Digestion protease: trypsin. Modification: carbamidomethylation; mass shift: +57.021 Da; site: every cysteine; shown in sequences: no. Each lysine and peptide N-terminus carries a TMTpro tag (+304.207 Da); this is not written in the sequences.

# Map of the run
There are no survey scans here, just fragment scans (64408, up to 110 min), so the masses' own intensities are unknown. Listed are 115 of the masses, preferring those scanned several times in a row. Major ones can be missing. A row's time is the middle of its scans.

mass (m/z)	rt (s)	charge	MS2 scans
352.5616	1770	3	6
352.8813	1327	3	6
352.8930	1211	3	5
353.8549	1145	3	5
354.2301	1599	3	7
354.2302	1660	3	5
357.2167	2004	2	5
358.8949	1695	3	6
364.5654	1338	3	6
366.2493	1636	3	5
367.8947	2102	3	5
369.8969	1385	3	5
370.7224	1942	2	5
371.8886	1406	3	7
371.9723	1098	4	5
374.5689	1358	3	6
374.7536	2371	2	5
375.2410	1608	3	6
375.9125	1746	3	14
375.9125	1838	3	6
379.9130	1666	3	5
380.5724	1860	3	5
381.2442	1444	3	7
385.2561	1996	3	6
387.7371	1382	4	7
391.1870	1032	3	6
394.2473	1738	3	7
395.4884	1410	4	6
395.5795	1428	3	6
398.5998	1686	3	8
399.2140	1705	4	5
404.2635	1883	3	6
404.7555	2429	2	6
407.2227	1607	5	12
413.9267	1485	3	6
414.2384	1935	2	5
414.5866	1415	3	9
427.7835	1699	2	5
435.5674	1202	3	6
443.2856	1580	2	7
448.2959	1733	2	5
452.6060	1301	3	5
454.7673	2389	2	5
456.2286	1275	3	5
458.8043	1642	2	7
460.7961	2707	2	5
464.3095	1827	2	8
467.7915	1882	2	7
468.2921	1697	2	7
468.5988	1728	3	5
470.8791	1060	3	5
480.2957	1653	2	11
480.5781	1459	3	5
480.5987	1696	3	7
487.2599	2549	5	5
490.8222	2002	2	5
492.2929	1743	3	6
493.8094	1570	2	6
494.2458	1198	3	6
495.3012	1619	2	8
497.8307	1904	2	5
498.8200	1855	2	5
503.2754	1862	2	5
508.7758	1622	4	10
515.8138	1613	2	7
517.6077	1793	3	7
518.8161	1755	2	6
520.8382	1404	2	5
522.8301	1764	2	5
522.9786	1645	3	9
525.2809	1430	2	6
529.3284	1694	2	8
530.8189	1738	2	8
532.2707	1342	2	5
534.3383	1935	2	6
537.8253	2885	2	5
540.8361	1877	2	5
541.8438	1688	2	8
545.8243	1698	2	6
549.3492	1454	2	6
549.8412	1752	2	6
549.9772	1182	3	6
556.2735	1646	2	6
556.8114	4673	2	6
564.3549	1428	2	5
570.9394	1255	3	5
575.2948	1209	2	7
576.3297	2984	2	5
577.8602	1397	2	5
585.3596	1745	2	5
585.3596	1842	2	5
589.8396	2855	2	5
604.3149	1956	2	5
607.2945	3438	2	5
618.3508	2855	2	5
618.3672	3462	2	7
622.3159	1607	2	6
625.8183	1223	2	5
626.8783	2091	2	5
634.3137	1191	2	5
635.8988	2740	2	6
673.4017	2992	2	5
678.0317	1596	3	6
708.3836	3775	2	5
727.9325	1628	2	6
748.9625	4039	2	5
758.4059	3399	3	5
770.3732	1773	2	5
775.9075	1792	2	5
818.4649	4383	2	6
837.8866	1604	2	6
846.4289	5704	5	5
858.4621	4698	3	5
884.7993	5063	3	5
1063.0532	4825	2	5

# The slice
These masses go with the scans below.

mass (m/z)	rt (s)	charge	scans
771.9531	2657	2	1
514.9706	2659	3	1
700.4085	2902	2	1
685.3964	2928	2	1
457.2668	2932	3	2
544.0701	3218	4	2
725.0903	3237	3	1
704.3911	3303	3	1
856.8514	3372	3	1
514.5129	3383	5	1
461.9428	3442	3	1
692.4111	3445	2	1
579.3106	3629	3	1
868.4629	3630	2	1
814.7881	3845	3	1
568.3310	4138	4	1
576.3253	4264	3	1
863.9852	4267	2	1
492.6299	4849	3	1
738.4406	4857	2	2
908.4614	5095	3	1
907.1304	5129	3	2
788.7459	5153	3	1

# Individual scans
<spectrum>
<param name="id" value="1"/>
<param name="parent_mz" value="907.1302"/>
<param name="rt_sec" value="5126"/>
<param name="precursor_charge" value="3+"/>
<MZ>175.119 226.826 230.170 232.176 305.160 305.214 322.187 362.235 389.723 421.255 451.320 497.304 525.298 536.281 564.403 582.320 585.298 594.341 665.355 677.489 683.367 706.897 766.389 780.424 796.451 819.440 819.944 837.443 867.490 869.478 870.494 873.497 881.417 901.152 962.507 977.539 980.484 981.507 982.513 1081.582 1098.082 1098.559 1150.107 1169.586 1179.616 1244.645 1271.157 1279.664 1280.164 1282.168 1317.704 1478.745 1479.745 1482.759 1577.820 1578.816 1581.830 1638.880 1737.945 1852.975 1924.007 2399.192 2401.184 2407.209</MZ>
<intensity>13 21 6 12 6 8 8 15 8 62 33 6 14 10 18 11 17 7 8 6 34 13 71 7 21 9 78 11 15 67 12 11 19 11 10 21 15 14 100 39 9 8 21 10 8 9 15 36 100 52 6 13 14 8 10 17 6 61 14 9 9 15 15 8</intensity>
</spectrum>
Interpretation: STTWGFNAYSDEYTDLIK
Match confidence: 90%
Marked peaks:
  305.214 cleaved tag
  451.320 y1
  564.403 y2
  594.341 b3
  677.489 y3
  780.424 b4
  819.440 b5-H2O
  837.443 b5
  1098.559 b7
  1169.586 b8
Probable co-eluting peptide: GYGTLADVPEKVDMVDVFR (3+, m/z 907.16): y1 175.119, y2 322.187, y3 421.255, b2 525.298, y4 536.281, b3 582.320, b4 683.367, y6 766.389, b5 796.451, b6 867.490, y7 881.417, y8 980.484, b7 982.513, b8 1081.582, y11 1638.880, y12 1737.945, y13 1852.975, y14 1924.007

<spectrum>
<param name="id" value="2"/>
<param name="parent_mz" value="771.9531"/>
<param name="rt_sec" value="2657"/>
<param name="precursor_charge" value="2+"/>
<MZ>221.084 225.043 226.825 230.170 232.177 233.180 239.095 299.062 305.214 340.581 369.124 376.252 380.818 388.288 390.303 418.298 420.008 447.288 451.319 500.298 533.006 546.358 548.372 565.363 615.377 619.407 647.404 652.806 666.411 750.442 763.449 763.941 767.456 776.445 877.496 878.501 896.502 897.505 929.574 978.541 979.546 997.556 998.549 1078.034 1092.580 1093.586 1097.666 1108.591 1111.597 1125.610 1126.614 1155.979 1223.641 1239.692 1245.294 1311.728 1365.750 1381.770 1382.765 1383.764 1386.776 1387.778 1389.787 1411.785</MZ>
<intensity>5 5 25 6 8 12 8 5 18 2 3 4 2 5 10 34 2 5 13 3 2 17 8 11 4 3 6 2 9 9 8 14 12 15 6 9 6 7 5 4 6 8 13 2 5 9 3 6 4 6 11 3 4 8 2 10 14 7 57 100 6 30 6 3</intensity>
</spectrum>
Interpretation: LQTETTNK
Match confidence: 99%
Marked peaks:
  305.214 cleaved tag
  390.303 a1
  418.298 b1
  451.319 y1
  546.358 b2
  565.363 y2
  619.407 a3
  647.404 b3
  666.411 y3
  767.456 y4
  776.445 b4
  877.496 b5
  896.502 y5
  897.505 y5 isotope
  978.541 b6
  979.546 y6-H2O
  997.556 y6
  1092.580 b7
  1108.591 y7-NH3
  1125.610 y7

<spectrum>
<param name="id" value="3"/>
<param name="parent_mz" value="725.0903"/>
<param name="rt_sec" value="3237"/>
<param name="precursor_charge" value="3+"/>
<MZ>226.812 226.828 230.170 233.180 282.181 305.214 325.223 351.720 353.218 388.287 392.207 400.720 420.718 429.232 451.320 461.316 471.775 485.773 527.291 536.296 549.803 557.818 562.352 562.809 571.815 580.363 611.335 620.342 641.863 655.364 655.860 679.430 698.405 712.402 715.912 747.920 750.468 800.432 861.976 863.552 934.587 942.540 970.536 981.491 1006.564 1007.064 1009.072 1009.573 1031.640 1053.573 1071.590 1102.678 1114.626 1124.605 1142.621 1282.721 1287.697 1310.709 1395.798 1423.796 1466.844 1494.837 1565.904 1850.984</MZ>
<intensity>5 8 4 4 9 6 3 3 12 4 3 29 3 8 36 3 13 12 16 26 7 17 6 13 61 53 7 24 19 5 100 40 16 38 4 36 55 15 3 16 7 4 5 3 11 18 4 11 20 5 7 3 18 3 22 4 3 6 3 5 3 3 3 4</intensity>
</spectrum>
Interpretation: RSHDGLTAPAIAVEK
Match confidence: 99%
Marked peaks:
  282.181 int. PAI
  305.214 cleaved tag
  353.218 int. APAI
  392.207 b4-NH3²⁺
  400.720 b4²⁺
  420.718 b5-NH3²⁺
  429.232 b5²⁺
  451.320 y1
  461.316 b1
  485.773 b6²⁺
  527.291 b7-H2O²⁺
  536.296 b7²⁺
  562.352 y2-H2O
  562.809 b8-H2O²⁺
  571.815 b8²⁺
  580.363 y2
  611.335 b9-H2O²⁺
  620.342 b9²⁺
  655.860 b10²⁺
  679.430 y3
  712.402 b11²⁺
  747.920 b12²⁺
  750.468 y4
  800.432 b4
  861.976 b14²⁺
  863.552 y5
  934.587 y6
  942.540 a6
  970.536 b6
  1031.640 y7
  1053.573 b7-H2O
  1071.590 b7
  1102.678 y8
  1114.626 a8
  1124.605 b8-H2O
  1142.621 b8
  1282.721 a10
  1310.709 b10
  1395.798 a11
  1423.796 b11
  1466.844 a12
  1494.837 b12

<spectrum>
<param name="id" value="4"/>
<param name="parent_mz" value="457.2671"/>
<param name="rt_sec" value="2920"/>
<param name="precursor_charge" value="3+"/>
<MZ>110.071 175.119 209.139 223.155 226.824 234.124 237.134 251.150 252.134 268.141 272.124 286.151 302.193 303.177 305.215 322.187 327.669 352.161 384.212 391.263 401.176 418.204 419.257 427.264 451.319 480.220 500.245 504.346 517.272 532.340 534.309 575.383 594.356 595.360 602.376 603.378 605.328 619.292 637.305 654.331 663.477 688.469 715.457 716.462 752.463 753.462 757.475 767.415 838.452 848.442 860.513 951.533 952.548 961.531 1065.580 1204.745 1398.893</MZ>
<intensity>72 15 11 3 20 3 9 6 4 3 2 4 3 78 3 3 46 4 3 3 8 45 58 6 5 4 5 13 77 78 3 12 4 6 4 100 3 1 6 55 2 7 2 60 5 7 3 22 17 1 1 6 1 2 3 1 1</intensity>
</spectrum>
Interpretation: NLALHVDGAR
Match confidence: 99%
Marked peaks:
  110.071 immonium H
  175.119 y1
  209.139 int. HV-CO
  223.155 int. LH-CO
  237.134 int. HV
  251.150 int. LH
  272.124 int. VDG
  286.151 y3-NH3
  303.177 y3
  305.215 cleaved tag
  322.187 int. ALH
  327.669 y6²⁺
  352.161 int. HVD
  384.212 y7²⁺
  391.263 a1
  401.176 y4-NH3
  418.204 y4
  419.257 b1
  427.264 b5²⁺
  500.245 y5-NH3
  504.346 a2
  517.272 y5
  532.340 b2
  534.309 b7²⁺
  575.383 a3
  603.378 b3
  637.305 y6-NH3
  654.331 y6
  688.469 a4
  716.462 b4
  767.415 y7
  838.452 y8
  951.533 y9

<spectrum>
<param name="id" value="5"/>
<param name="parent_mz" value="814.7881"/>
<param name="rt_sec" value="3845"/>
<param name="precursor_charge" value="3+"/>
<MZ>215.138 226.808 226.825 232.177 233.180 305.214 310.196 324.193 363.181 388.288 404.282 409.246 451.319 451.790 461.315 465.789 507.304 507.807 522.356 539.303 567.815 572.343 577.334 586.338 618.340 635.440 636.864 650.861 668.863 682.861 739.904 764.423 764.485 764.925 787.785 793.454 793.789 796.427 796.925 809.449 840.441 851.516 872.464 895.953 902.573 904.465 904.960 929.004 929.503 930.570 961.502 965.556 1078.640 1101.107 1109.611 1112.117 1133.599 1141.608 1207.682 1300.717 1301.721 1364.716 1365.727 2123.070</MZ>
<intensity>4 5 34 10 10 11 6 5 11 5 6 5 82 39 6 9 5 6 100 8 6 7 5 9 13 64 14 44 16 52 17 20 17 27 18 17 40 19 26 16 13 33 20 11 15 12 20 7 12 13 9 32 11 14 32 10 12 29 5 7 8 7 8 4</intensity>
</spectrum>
Interpretation: RGELGIM(ox)GTELNSELAK
Match confidence: 99%
Marked peaks:
  305.214 cleaved tag
  324.193 b3²⁺
  409.246 b5²⁺
  451.319 y1
  461.315 b1
  465.789 b6²⁺
  522.356 y2
  539.303 b7²⁺
  567.815 b8²⁺
  618.340 b9²⁺
  635.440 y3
  682.861 b10²⁺
  764.485 y4
  793.454 parent-CH4SO³⁺
  793.789 parent-CH4SO³⁺ isotope
  796.427 b12²⁺
  796.925 b12²⁺ isotope
  851.516 y5
  895.953 b14-NH3²⁺
  902.573 a6
  904.465 b14²⁺
  904.960 b14²⁺ isotope
  930.570 b6
  965.556 y6
  1078.640 y7
  1207.682 y8
  1300.717 b10-CH4SO
  1301.721 b10-CH4SO isotope
  1364.716 b10
  1365.727 b10 isotope

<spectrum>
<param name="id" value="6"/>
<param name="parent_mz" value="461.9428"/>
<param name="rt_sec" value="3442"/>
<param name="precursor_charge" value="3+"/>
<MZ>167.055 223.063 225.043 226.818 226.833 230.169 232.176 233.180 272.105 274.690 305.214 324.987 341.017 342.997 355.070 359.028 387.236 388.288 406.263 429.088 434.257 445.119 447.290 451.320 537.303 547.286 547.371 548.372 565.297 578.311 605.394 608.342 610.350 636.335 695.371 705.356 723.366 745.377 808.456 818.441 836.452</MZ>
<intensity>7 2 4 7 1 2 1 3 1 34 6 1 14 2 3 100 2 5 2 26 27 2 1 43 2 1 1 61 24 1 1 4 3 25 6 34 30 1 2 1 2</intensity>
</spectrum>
Interpretation: EMASLPK
Match confidence: 99%
Marked peaks:
  274.690 y2²⁺
  305.214 cleaved tag
  406.263 a1
  434.257 b1
  451.320 y1
  537.303 a2
  547.286 b2-H2O
  548.372 y2
  565.297 b2
  608.342 a3
  636.335 b3
  695.371 a4
  705.356 b4-H2O
  723.366 b4
  808.456 a5
  818.441 b5-H2O
  836.452 b5

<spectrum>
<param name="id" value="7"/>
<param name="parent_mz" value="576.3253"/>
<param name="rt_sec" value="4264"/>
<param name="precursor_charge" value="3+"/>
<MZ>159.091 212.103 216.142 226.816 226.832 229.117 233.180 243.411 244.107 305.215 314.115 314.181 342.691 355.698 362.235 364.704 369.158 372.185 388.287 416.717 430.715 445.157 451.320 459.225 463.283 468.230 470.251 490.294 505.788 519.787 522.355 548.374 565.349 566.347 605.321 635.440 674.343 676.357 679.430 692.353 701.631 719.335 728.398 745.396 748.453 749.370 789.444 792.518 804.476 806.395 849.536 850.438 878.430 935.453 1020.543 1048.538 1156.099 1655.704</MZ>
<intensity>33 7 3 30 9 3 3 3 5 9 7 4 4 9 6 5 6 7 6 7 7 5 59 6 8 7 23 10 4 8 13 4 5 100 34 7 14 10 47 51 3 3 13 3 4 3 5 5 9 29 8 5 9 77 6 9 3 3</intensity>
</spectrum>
Interpretation: GQDSWGLIDK
Match confidence: 99%
Marked peaks:
  159.091 immonium W
  229.117 int. ID
  244.107 int. WG
  305.215 cleaved tag
  362.235 b1
  451.320 y1
  490.294 b2
  566.347 y2
  605.321 b3
  674.343 b4-H2O
  679.430 y3
  692.353 b4
  792.518 y4
  849.536 y5
  850.438 a5
  878.430 b5
  935.453 b6
  1020.543 a7
  1048.538 b7

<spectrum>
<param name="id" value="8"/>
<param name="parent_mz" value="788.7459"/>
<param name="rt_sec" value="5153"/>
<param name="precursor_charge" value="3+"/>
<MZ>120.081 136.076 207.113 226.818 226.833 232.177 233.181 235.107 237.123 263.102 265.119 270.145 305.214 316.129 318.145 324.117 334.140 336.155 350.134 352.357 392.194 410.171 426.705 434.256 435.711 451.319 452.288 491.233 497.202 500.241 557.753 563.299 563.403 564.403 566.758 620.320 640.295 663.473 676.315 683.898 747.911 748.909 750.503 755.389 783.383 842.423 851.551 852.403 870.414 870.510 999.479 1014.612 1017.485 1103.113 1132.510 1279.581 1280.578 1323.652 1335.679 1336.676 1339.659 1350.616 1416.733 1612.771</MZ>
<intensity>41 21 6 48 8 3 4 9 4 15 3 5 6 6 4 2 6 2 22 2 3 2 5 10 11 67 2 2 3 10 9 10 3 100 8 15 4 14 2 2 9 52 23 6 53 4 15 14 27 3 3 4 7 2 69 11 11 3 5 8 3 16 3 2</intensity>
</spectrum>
Interpretation: EEGYSFDFAYTSVLK
Match confidence: 99%
Marked peaks:
  120.081 immonium F
  136.076 immonium Y
  207.113 int. SF-CO
  235.107 int. SF
  237.123 int. YT-CO
  263.102 int. FD
  265.119 int. YT
  305.214 cleaved tag
  318.145 int. AYT-H2O
  334.140 int. DFA
  336.155 int. AYT
  350.134 int. EGY
  410.171 int. FDF
  434.256 b1
  451.319 y1
  497.202 int. SFDF
  563.299 b2
  564.403 y2
  620.320 b3
  663.473 y3
  747.911 y10²⁺
  750.503 y4
  755.389 a4
  783.383 b4
  842.423 a5
  851.551 y5
  852.403 b5-H2O
  870.414 b5
  999.479 b6-H2O
  1014.612 y6
  1017.485 b6
  1132.510 b7
  1279.581 b8
  1280.578 b8 isotope
  1350.616 b9

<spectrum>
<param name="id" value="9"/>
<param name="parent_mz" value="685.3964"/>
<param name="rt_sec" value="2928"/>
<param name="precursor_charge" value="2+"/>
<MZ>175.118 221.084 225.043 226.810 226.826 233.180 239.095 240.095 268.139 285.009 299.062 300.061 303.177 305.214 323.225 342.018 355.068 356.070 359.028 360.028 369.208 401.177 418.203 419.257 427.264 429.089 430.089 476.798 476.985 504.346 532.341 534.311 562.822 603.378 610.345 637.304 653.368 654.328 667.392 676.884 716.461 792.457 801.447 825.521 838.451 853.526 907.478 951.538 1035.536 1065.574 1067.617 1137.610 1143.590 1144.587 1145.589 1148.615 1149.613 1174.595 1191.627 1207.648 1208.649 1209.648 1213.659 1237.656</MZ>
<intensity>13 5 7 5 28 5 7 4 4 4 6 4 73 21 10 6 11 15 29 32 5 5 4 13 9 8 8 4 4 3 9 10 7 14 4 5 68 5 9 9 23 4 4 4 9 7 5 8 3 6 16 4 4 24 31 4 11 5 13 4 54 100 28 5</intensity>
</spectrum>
The same neutral mass as scan 4, at another charge and at about the same time. Shared peaks include that scan's b5²⁺, b7²⁺, y1, y3, y4, y6, y8 and y9.
Interpretation: NLALHVDGAR
Match confidence: 99%
Marked peaks:
  175.118 y1
  303.177 y3
  305.214 cleaved tag
  401.177 y4-NH3
  418.203 y4
  419.257 b1
  427.264 b5²⁺
  476.798 b6²⁺
  504.346 a2
  532.341 b2
  534.311 b7²⁺
  562.822 b8²⁺
  603.378 b3
  637.304 y6-NH3
  654.328 y6
  676.884 parent-NH3²⁺
  716.461 b4
  825.521 a5
  838.451 y8
  853.526 b5
  951.538 y9
  1067.617 b7

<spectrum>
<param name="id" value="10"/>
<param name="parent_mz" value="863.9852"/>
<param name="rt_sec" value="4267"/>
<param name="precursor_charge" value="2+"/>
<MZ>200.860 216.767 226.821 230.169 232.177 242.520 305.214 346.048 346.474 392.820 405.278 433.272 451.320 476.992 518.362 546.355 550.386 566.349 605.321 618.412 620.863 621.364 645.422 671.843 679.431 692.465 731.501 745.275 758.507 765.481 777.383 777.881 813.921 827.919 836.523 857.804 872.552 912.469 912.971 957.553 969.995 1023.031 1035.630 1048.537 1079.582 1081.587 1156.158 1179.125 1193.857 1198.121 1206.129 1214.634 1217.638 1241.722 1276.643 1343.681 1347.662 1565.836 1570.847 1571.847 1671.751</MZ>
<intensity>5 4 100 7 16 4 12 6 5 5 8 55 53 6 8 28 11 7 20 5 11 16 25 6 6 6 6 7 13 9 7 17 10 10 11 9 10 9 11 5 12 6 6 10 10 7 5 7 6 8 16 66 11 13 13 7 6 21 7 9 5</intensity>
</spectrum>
Same neutral mass as scan 7, in a different charge state and at about the same time. Recurring here: scan 7's b3, b7, y1, y2 and y3.
Interpretation: GQDSWGLIDK
Match confidence: 85%
Marked peaks:
  305.214 cleaved tag
  451.320 y1
  566.349 y2
  605.321 b3
  679.431 y3
  1048.537 b7
  1276.643 b9

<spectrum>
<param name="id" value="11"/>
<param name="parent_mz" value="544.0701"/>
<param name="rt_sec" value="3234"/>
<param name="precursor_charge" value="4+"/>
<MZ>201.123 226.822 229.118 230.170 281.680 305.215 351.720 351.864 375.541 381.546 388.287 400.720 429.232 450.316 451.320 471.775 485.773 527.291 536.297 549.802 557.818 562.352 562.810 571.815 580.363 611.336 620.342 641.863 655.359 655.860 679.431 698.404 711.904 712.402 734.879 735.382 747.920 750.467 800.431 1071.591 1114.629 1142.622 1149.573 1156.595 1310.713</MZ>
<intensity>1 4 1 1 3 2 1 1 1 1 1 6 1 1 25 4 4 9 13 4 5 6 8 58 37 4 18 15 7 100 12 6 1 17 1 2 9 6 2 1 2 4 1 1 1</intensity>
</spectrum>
The same neutral mass as scan 3, in a different charge state and at about the same time. The peaks in common include that scan's b10, b10²⁺, b11²⁺, b12²⁺, y1, y2, y3 and y4.
Interpretation: RSHDGLTAPAIAVEK
Match confidence: 99%
Marked peaks:
  201.123 int. VE-CO
  229.118 int. VE
  281.680 y2-H2O²⁺
  305.215 cleaved tag
  381.546 b8³⁺
  400.720 b4²⁺
  429.232 b5²⁺
  451.320 y1
  485.773 b6²⁺
  527.291 b7-H2O²⁺
  536.297 b7²⁺
  562.352 y2-H2O
  562.810 b8-H2O²⁺
  571.815 b8²⁺
  580.363 y2
  611.336 b9-H2O²⁺
  620.342 b9²⁺
  655.860 b10²⁺
  679.431 y3
  712.402 b11²⁺
  747.920 b12²⁺
  750.467 y4
  800.431 b4
  1071.591 b7
  1114.629 a8
  1142.622 b8
  1310.713 b10

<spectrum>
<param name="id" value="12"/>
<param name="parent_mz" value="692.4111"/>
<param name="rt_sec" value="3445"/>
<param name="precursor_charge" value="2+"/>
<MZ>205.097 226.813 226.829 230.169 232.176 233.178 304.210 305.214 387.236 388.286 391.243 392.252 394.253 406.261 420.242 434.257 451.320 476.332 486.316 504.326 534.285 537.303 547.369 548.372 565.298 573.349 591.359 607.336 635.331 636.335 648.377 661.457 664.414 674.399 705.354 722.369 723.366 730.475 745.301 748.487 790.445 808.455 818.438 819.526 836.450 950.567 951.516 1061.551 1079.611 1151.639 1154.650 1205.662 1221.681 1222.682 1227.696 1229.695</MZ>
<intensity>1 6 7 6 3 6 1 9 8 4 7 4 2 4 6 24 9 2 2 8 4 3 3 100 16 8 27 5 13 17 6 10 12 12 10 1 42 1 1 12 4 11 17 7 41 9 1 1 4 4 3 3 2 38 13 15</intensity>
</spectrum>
Same neutral mass as scan 6, in a different charge state and at about the same time. The peaks in common include that scan's b1, b2, b3, b4, b5, y1 and y2.
Interpretation: EMASLPK
Match confidence: 99%
Marked peaks:
  305.214 cleaved tag
  406.261 a1
  434.257 b1
  451.320 y1
  537.303 a2
  548.372 y2
  565.298 b2
  636.335 b3
  661.457 y3
  705.354 b4-H2O
  723.366 b4
  730.475 y4-H2O
  748.487 y4
  808.455 a5
  818.438 b5-H2O
  819.526 y5
  836.450 b5
  950.567 y6

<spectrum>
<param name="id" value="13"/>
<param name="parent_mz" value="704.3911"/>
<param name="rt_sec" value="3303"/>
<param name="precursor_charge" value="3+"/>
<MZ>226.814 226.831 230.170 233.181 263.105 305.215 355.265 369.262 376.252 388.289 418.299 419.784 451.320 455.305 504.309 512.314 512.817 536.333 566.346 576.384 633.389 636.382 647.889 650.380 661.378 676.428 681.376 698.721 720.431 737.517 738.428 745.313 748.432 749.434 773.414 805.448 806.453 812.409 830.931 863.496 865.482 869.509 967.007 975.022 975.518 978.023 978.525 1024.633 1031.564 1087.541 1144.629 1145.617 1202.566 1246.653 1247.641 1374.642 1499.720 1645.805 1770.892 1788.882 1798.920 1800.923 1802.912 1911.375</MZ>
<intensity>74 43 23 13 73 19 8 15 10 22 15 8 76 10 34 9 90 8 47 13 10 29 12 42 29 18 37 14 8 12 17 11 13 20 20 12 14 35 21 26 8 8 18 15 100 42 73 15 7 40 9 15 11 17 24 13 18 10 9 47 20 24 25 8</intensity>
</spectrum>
Interpretation: KTADFQMDDK
Match confidence: 99%
Marked peaks:
  305.215 cleaved tag
  369.262 b1²⁺
  419.784 b2²⁺
  451.320 y1
  455.305 b3²⁺
  504.309 b4-NH3²⁺
  512.817 b4²⁺
  566.346 y2
  650.380 b6²⁺
  681.376 y3
  698.721 parent-NH3³⁺
  737.517 b1
  773.414 b8²⁺
  812.409 y4
  830.931 b9²⁺
  1024.633 b4
  1087.541 y6
  1202.566 y7
  1374.642 y9

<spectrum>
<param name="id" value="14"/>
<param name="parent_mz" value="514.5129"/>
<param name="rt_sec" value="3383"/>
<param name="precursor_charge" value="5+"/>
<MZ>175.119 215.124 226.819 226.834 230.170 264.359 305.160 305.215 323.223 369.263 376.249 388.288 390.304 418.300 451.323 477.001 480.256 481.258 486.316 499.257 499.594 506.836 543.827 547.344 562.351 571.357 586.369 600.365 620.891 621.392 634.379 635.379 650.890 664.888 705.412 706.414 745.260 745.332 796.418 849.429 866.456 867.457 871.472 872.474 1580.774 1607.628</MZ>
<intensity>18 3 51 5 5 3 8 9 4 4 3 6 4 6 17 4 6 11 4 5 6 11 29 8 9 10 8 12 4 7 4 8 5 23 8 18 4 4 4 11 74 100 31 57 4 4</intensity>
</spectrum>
Interpretation: KYEGLEVEKEK
Match confidence: 99%
Marked peaks:
  305.215 cleaved tag
  369.263 b1²⁺
  451.323 y1
  506.836 y3²⁺
  543.827 b4²⁺
  562.351 y2-H2O
  571.357 y4²⁺
  600.365 b5²⁺
  620.891 y5²⁺
  664.888 b6²⁺
  705.412 b7-H2O²⁺

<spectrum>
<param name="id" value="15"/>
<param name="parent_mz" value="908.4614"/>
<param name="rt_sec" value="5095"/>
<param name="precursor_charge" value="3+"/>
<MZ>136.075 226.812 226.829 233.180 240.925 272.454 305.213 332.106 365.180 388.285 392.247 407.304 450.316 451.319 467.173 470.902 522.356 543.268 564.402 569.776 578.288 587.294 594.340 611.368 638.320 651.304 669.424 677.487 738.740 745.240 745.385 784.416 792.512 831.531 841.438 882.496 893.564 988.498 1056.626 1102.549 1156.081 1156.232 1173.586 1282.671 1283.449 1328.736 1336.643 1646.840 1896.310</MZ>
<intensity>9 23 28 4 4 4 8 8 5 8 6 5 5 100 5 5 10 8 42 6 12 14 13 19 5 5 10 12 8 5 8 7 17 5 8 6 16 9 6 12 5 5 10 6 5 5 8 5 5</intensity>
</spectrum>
Relative to scan 1, this peptide measures about 3.99 Da heavier. The peaks in common include that scan's b3, y1, y2 and y3. Shifted by that mass: that scan's b4 to 784.416, b5 to 841.438, b7 to 1102.549, b8 to 1173.586.
Interpretation: STTW(kyn)GFNAYSDEYTDLIK
Match confidence: 90%
Marked peaks:
  136.075 immonium Y
  305.213 cleaved tag
  332.106 int. SDE
  392.247 b1
  451.319 y1
  564.402 y2
  594.340 b3
  677.487 y3
  784.416 b4
  792.512 y4
  841.438 b5
  893.564 y5
  988.498 b6
  1056.626 y6
  1102.549 b7
  1173.586 b8
  1336.643 b9

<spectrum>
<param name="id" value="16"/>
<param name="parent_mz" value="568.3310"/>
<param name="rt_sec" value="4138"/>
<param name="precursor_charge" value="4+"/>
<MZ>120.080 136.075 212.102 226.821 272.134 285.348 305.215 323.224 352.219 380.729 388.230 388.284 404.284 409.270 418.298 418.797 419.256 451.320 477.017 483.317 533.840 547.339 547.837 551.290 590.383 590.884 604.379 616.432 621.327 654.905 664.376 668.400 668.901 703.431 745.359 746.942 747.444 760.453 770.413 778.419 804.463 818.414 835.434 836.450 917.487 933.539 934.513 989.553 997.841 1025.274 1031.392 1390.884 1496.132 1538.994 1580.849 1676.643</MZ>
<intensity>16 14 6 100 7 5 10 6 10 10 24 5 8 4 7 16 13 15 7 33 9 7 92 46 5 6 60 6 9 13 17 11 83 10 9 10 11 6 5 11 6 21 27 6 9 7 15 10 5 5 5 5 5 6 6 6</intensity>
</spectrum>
Interpretation: VKEELEVGNLYVNR
Match confidence: 99%
Marked peaks:
  136.075 immonium Y
  272.134 y2-NH3
  305.215 cleaved tag
  388.230 y3
  404.284 b1
  418.797 b2²⁺
  483.317 b3²⁺
  547.837 b4²⁺
  551.290 y4
  604.379 b5²⁺
  664.376 y5
  668.901 b6²⁺
  746.942 b8²⁺
  747.444 b8²⁺ isotope
  778.419 y6
  818.414 y7-NH3
  835.434 y7
  917.487 y8-NH3
  933.539 b11-NH3²⁺
  934.513 y8

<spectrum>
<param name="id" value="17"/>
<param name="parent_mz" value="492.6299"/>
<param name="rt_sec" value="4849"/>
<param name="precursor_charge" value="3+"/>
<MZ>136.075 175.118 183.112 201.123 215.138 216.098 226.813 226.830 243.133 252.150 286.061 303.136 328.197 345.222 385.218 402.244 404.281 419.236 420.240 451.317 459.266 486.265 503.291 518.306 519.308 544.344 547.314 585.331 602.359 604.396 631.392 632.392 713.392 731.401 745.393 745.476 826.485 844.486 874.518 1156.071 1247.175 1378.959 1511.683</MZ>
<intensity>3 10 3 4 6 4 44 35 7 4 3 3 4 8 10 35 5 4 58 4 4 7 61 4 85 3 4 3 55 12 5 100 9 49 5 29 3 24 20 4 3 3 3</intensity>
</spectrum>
Interpretation: DVILEVTGGIR
Match confidence: 99%
Marked peaks:
  175.118 y1
  183.112 int. VT-H2O
  201.123 int. VT
  215.138 int. LE-CO
  216.098 int. TGG
  243.133 int. LE
  252.150 y5²⁺
  328.197 y3-NH3
  345.222 y3
  385.218 y4-NH3
  402.244 y4
  420.240 b1
  486.265 y5-NH3
  503.291 y5
  519.308 b2
  585.331 y6-NH3
  602.359 y6
  604.396 a3
  632.392 b3
  713.392 y7-H2O
  731.401 y7
  745.476 b4
  844.486 y8
  874.518 b5

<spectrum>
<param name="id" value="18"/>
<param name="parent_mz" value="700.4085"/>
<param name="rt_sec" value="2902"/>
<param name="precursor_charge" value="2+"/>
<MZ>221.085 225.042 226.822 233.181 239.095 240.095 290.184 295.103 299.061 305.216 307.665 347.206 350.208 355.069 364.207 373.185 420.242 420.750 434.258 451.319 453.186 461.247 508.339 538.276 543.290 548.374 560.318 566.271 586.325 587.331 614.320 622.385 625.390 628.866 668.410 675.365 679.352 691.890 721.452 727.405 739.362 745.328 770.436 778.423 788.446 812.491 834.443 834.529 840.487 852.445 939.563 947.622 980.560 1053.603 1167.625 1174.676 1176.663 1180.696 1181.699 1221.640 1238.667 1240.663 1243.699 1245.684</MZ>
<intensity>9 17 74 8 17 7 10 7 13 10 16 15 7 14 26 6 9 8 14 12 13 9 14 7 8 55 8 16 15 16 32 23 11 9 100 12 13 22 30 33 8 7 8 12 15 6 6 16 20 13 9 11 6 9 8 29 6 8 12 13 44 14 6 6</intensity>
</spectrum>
Compared with scan 12, the neutral mass is about 15.99 Da heavier. Shared peaks include that scan's b1, y1 and y2. Shifted by that mass: scan 12's b4 to 739.362, b5 to 852.445.
Interpretation: EM(ox)ASLPK
Match confidence: 90%
Marked peaks:
  305.216 cleaved tag
  434.258 b1
  451.319 y1
  548.374 y2
  668.410 parent-CH4SO²⁺
  675.365 b4-CH4SO
  691.890 parent-NH3²⁺
  739.362 b4
  788.446 b5-CH4SO
  834.443 b5-H2O
  852.445 b5

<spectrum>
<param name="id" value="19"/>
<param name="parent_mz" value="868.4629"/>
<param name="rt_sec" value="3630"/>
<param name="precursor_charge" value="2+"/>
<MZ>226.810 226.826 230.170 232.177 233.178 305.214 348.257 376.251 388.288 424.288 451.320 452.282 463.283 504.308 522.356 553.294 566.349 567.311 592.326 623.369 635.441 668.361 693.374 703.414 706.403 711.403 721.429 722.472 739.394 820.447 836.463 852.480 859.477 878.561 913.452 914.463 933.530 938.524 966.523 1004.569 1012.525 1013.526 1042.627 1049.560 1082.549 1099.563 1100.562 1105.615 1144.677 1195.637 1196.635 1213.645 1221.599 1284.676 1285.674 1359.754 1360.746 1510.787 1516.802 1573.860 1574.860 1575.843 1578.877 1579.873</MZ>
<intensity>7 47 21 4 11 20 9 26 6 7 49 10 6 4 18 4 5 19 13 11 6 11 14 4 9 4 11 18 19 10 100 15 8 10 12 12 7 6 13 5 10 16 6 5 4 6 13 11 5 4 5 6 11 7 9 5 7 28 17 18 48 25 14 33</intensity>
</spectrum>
Interpretation: FDTALNM(ox)GDK
Match confidence: 99%
Marked peaks:
  305.214 cleaved tag
  424.288 a1
  451.320 y1
  452.282 b1
  566.349 y2
  567.311 b2
  623.369 y3
  668.361 b3
  706.403 y4-CH4SO
  711.403 a4
  739.394 b4
  820.447 y5-CH4SO
  836.463 parent-CH4SO²⁺
  852.480 b5
  933.530 y6-CH4SO
  938.524 a6
  966.523 b6
  1004.569 y7-CH4SO
  1049.560 b7-CH4SO
  1105.615 y8-CH4SO
Probable co-eluting peptide: ASETYGVSLAK (2+, m/z 867.50): b2 463.283, y2 522.356, b3 592.326, y3 635.441, b4 693.374, y4 722.472, y6 878.561, b7 1012.525, b8 1099.563

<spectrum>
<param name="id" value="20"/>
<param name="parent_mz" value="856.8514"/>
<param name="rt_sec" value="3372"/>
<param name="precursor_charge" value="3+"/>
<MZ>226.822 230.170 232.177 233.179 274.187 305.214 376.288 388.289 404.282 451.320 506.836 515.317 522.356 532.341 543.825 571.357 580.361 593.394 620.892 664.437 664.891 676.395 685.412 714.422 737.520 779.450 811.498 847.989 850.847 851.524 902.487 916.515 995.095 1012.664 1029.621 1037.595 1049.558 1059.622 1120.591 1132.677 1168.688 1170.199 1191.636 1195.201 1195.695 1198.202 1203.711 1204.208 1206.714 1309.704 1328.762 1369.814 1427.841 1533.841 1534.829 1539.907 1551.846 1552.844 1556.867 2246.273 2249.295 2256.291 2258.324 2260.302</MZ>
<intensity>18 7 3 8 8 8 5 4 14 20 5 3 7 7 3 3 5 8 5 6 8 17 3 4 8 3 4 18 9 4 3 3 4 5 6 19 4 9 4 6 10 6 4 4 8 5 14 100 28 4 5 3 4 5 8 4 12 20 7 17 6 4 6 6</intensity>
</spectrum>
Same neutral mass as scan 14, at another charge and at about the same time. Shared peaks include that scan's b4²⁺, b6²⁺, y1, y3²⁺, y4²⁺ and y5²⁺.
Interpretation: KYEGLEVEKEK
Match confidence: 99%
Marked peaks:
  305.214 cleaved tag
  451.320 y1
  506.836 y3²⁺
  515.317 b3²⁺
  543.825 b4²⁺
  571.357 y4²⁺
  580.361 y2
  620.892 y5²⁺
  664.891 b6²⁺
  685.412 y6²⁺
  714.422 b7²⁺
  737.520 b1
  850.847 parent-H2O³⁺
  916.515 y10²⁺
  995.095 b9²⁺
  1012.664 y3
  1029.621 b3
  1059.622 b10²⁺
  1328.762 b6
  1369.814 y6
  1427.841 b7
  1539.907 y8
  1556.867 b8

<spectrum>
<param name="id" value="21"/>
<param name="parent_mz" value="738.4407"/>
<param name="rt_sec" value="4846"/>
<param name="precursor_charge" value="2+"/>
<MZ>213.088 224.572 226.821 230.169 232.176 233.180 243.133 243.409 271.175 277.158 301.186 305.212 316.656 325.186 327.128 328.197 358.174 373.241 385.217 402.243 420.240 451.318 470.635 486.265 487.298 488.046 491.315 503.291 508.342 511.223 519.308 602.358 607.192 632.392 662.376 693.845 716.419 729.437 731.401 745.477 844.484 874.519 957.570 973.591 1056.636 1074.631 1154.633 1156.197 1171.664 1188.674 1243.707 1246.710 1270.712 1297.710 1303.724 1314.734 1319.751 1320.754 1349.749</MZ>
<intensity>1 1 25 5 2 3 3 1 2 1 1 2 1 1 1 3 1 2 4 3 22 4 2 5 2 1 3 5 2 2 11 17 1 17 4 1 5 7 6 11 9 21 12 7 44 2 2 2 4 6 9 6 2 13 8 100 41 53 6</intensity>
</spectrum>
Same neutral mass as scan 17, at another charge and at about the same time. Recurring here: that scan's b3, b4, b5, y4, y5, y6, y7 and y8.
Interpretation: DVILEVTGGIR
Match confidence: 99%
Marked peaks:
  243.133 int. LE
  271.175 y2-NH3
  305.212 cleaved tag
  328.197 y3-NH3
  385.217 y4-NH3
  402.243 y4
  420.240 b1
  486.265 y5-NH3
  491.315 a2
  503.291 y5
  519.308 b2
  602.358 y6
  632.392 b3
  729.437 parent-H2O²⁺
  731.401 y7
  745.477 b4
  844.484 y8
  874.519 b5
  957.570 y9
  973.591 b6
  1056.636 y10
  1074.631 b7
  1188.674 b9

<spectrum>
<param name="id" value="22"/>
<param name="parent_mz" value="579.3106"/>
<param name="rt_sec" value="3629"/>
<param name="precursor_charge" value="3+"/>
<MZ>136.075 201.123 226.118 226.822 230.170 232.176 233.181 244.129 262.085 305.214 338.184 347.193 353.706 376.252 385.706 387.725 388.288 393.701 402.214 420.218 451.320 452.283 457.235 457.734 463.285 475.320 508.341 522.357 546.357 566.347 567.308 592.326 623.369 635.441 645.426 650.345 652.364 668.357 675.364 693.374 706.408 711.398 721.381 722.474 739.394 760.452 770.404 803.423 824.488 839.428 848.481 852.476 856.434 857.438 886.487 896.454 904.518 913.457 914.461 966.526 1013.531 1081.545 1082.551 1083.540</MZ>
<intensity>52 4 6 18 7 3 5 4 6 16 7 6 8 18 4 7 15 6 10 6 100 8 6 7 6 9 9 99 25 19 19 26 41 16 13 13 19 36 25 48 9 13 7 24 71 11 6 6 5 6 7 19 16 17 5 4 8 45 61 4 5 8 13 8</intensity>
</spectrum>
Same neutral mass as scan 19, at another charge and at about the same time. The peaks in common include scan 19's b2, b3, b4, b5, b6, y1, y2 and y3.
Interpretation: FDTALNM(ox)GDK
Match confidence: 99%
Marked peaks:
  305.214 cleaved tag
  353.706 y4-CH4SO²⁺
  385.706 y4²⁺
  451.320 y1
  452.283 b1
  566.347 y2
  567.308 b2
  623.369 y3
  650.345 b3-H2O
  668.357 b3
  706.408 y4-CH4SO
  711.398 a4
  721.381 b4-H2O
  739.394 b4
  770.404 y4
  824.488 a5
  852.476 b5
  966.526 b6

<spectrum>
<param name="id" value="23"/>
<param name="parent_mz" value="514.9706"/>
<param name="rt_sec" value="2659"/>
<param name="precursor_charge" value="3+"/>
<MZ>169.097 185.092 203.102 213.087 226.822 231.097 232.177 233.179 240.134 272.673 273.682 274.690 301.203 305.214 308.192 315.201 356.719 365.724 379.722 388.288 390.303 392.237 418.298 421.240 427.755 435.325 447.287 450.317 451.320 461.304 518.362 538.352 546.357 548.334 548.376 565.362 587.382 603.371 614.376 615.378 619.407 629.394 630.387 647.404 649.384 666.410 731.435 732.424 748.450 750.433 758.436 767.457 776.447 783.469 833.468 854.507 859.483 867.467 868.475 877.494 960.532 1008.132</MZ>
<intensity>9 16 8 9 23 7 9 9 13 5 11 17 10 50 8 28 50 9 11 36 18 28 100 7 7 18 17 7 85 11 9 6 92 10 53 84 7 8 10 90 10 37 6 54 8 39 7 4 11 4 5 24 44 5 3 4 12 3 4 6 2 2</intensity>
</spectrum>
The same neutral mass as scan 2, at another charge and at about the same time. Recurring here: that scan's b2, b3, b4, b5, y1, y2, y3 and y4.
Interpretation: LQTETTNK
Match confidence: 99%
Marked peaks:
  185.092 int. TT-H2O
  203.102 int. TT
  213.087 int. TE-H2O
  231.097 int. TE
  305.214 cleaved tag
  390.303 a1
  418.298 b1
  451.320 y1
  518.362 a2
  546.357 b2
  548.334 y2-NH3
  565.362 y2
  619.407 a3
  629.394 b3-H2O
  647.404 b3
  649.384 y3-NH3
  666.410 y3
  748.450 a4
  750.433 y4-NH3
  758.436 b4-H2O
  767.457 y4
  776.447 b4
  859.483 b5-H2O
  877.494 b5
  960.532 b6-H2O

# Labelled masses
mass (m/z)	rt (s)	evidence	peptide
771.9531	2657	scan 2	LQTETTNK
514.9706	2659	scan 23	LQTETTNK
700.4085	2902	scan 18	EM(ox)ASLPK
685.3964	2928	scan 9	NLALHVDGAR
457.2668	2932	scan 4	NLALHVDGAR
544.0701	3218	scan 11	RSHDGLTAPAIAVEK
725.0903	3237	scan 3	RSHDGLTAPAIAVEK
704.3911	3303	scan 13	KTADFQMDDK
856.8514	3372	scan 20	KYEGLEVEKEK
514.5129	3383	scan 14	KYEGLEVEKEK
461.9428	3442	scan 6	EMASLPK
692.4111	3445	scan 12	EMASLPK
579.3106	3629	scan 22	FDTALNM(ox)GDK
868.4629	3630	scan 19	FDTALNM(ox)GDK
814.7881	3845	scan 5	RGELGIM(ox)GTELNSELAK
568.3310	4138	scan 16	VKEELEVGNLYVNR
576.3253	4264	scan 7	GQDSWGLIDK
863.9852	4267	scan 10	GQDSWGLIDK
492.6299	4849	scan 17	DVILEVTGGIR
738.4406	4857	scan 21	DVILEVTGGIR
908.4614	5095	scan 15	STTW(kyn)GFNAYSDEYTDLIK
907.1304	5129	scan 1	STTWGFNAYSDEYTDLIK
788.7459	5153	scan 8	EEGYSFDFAYTSVLK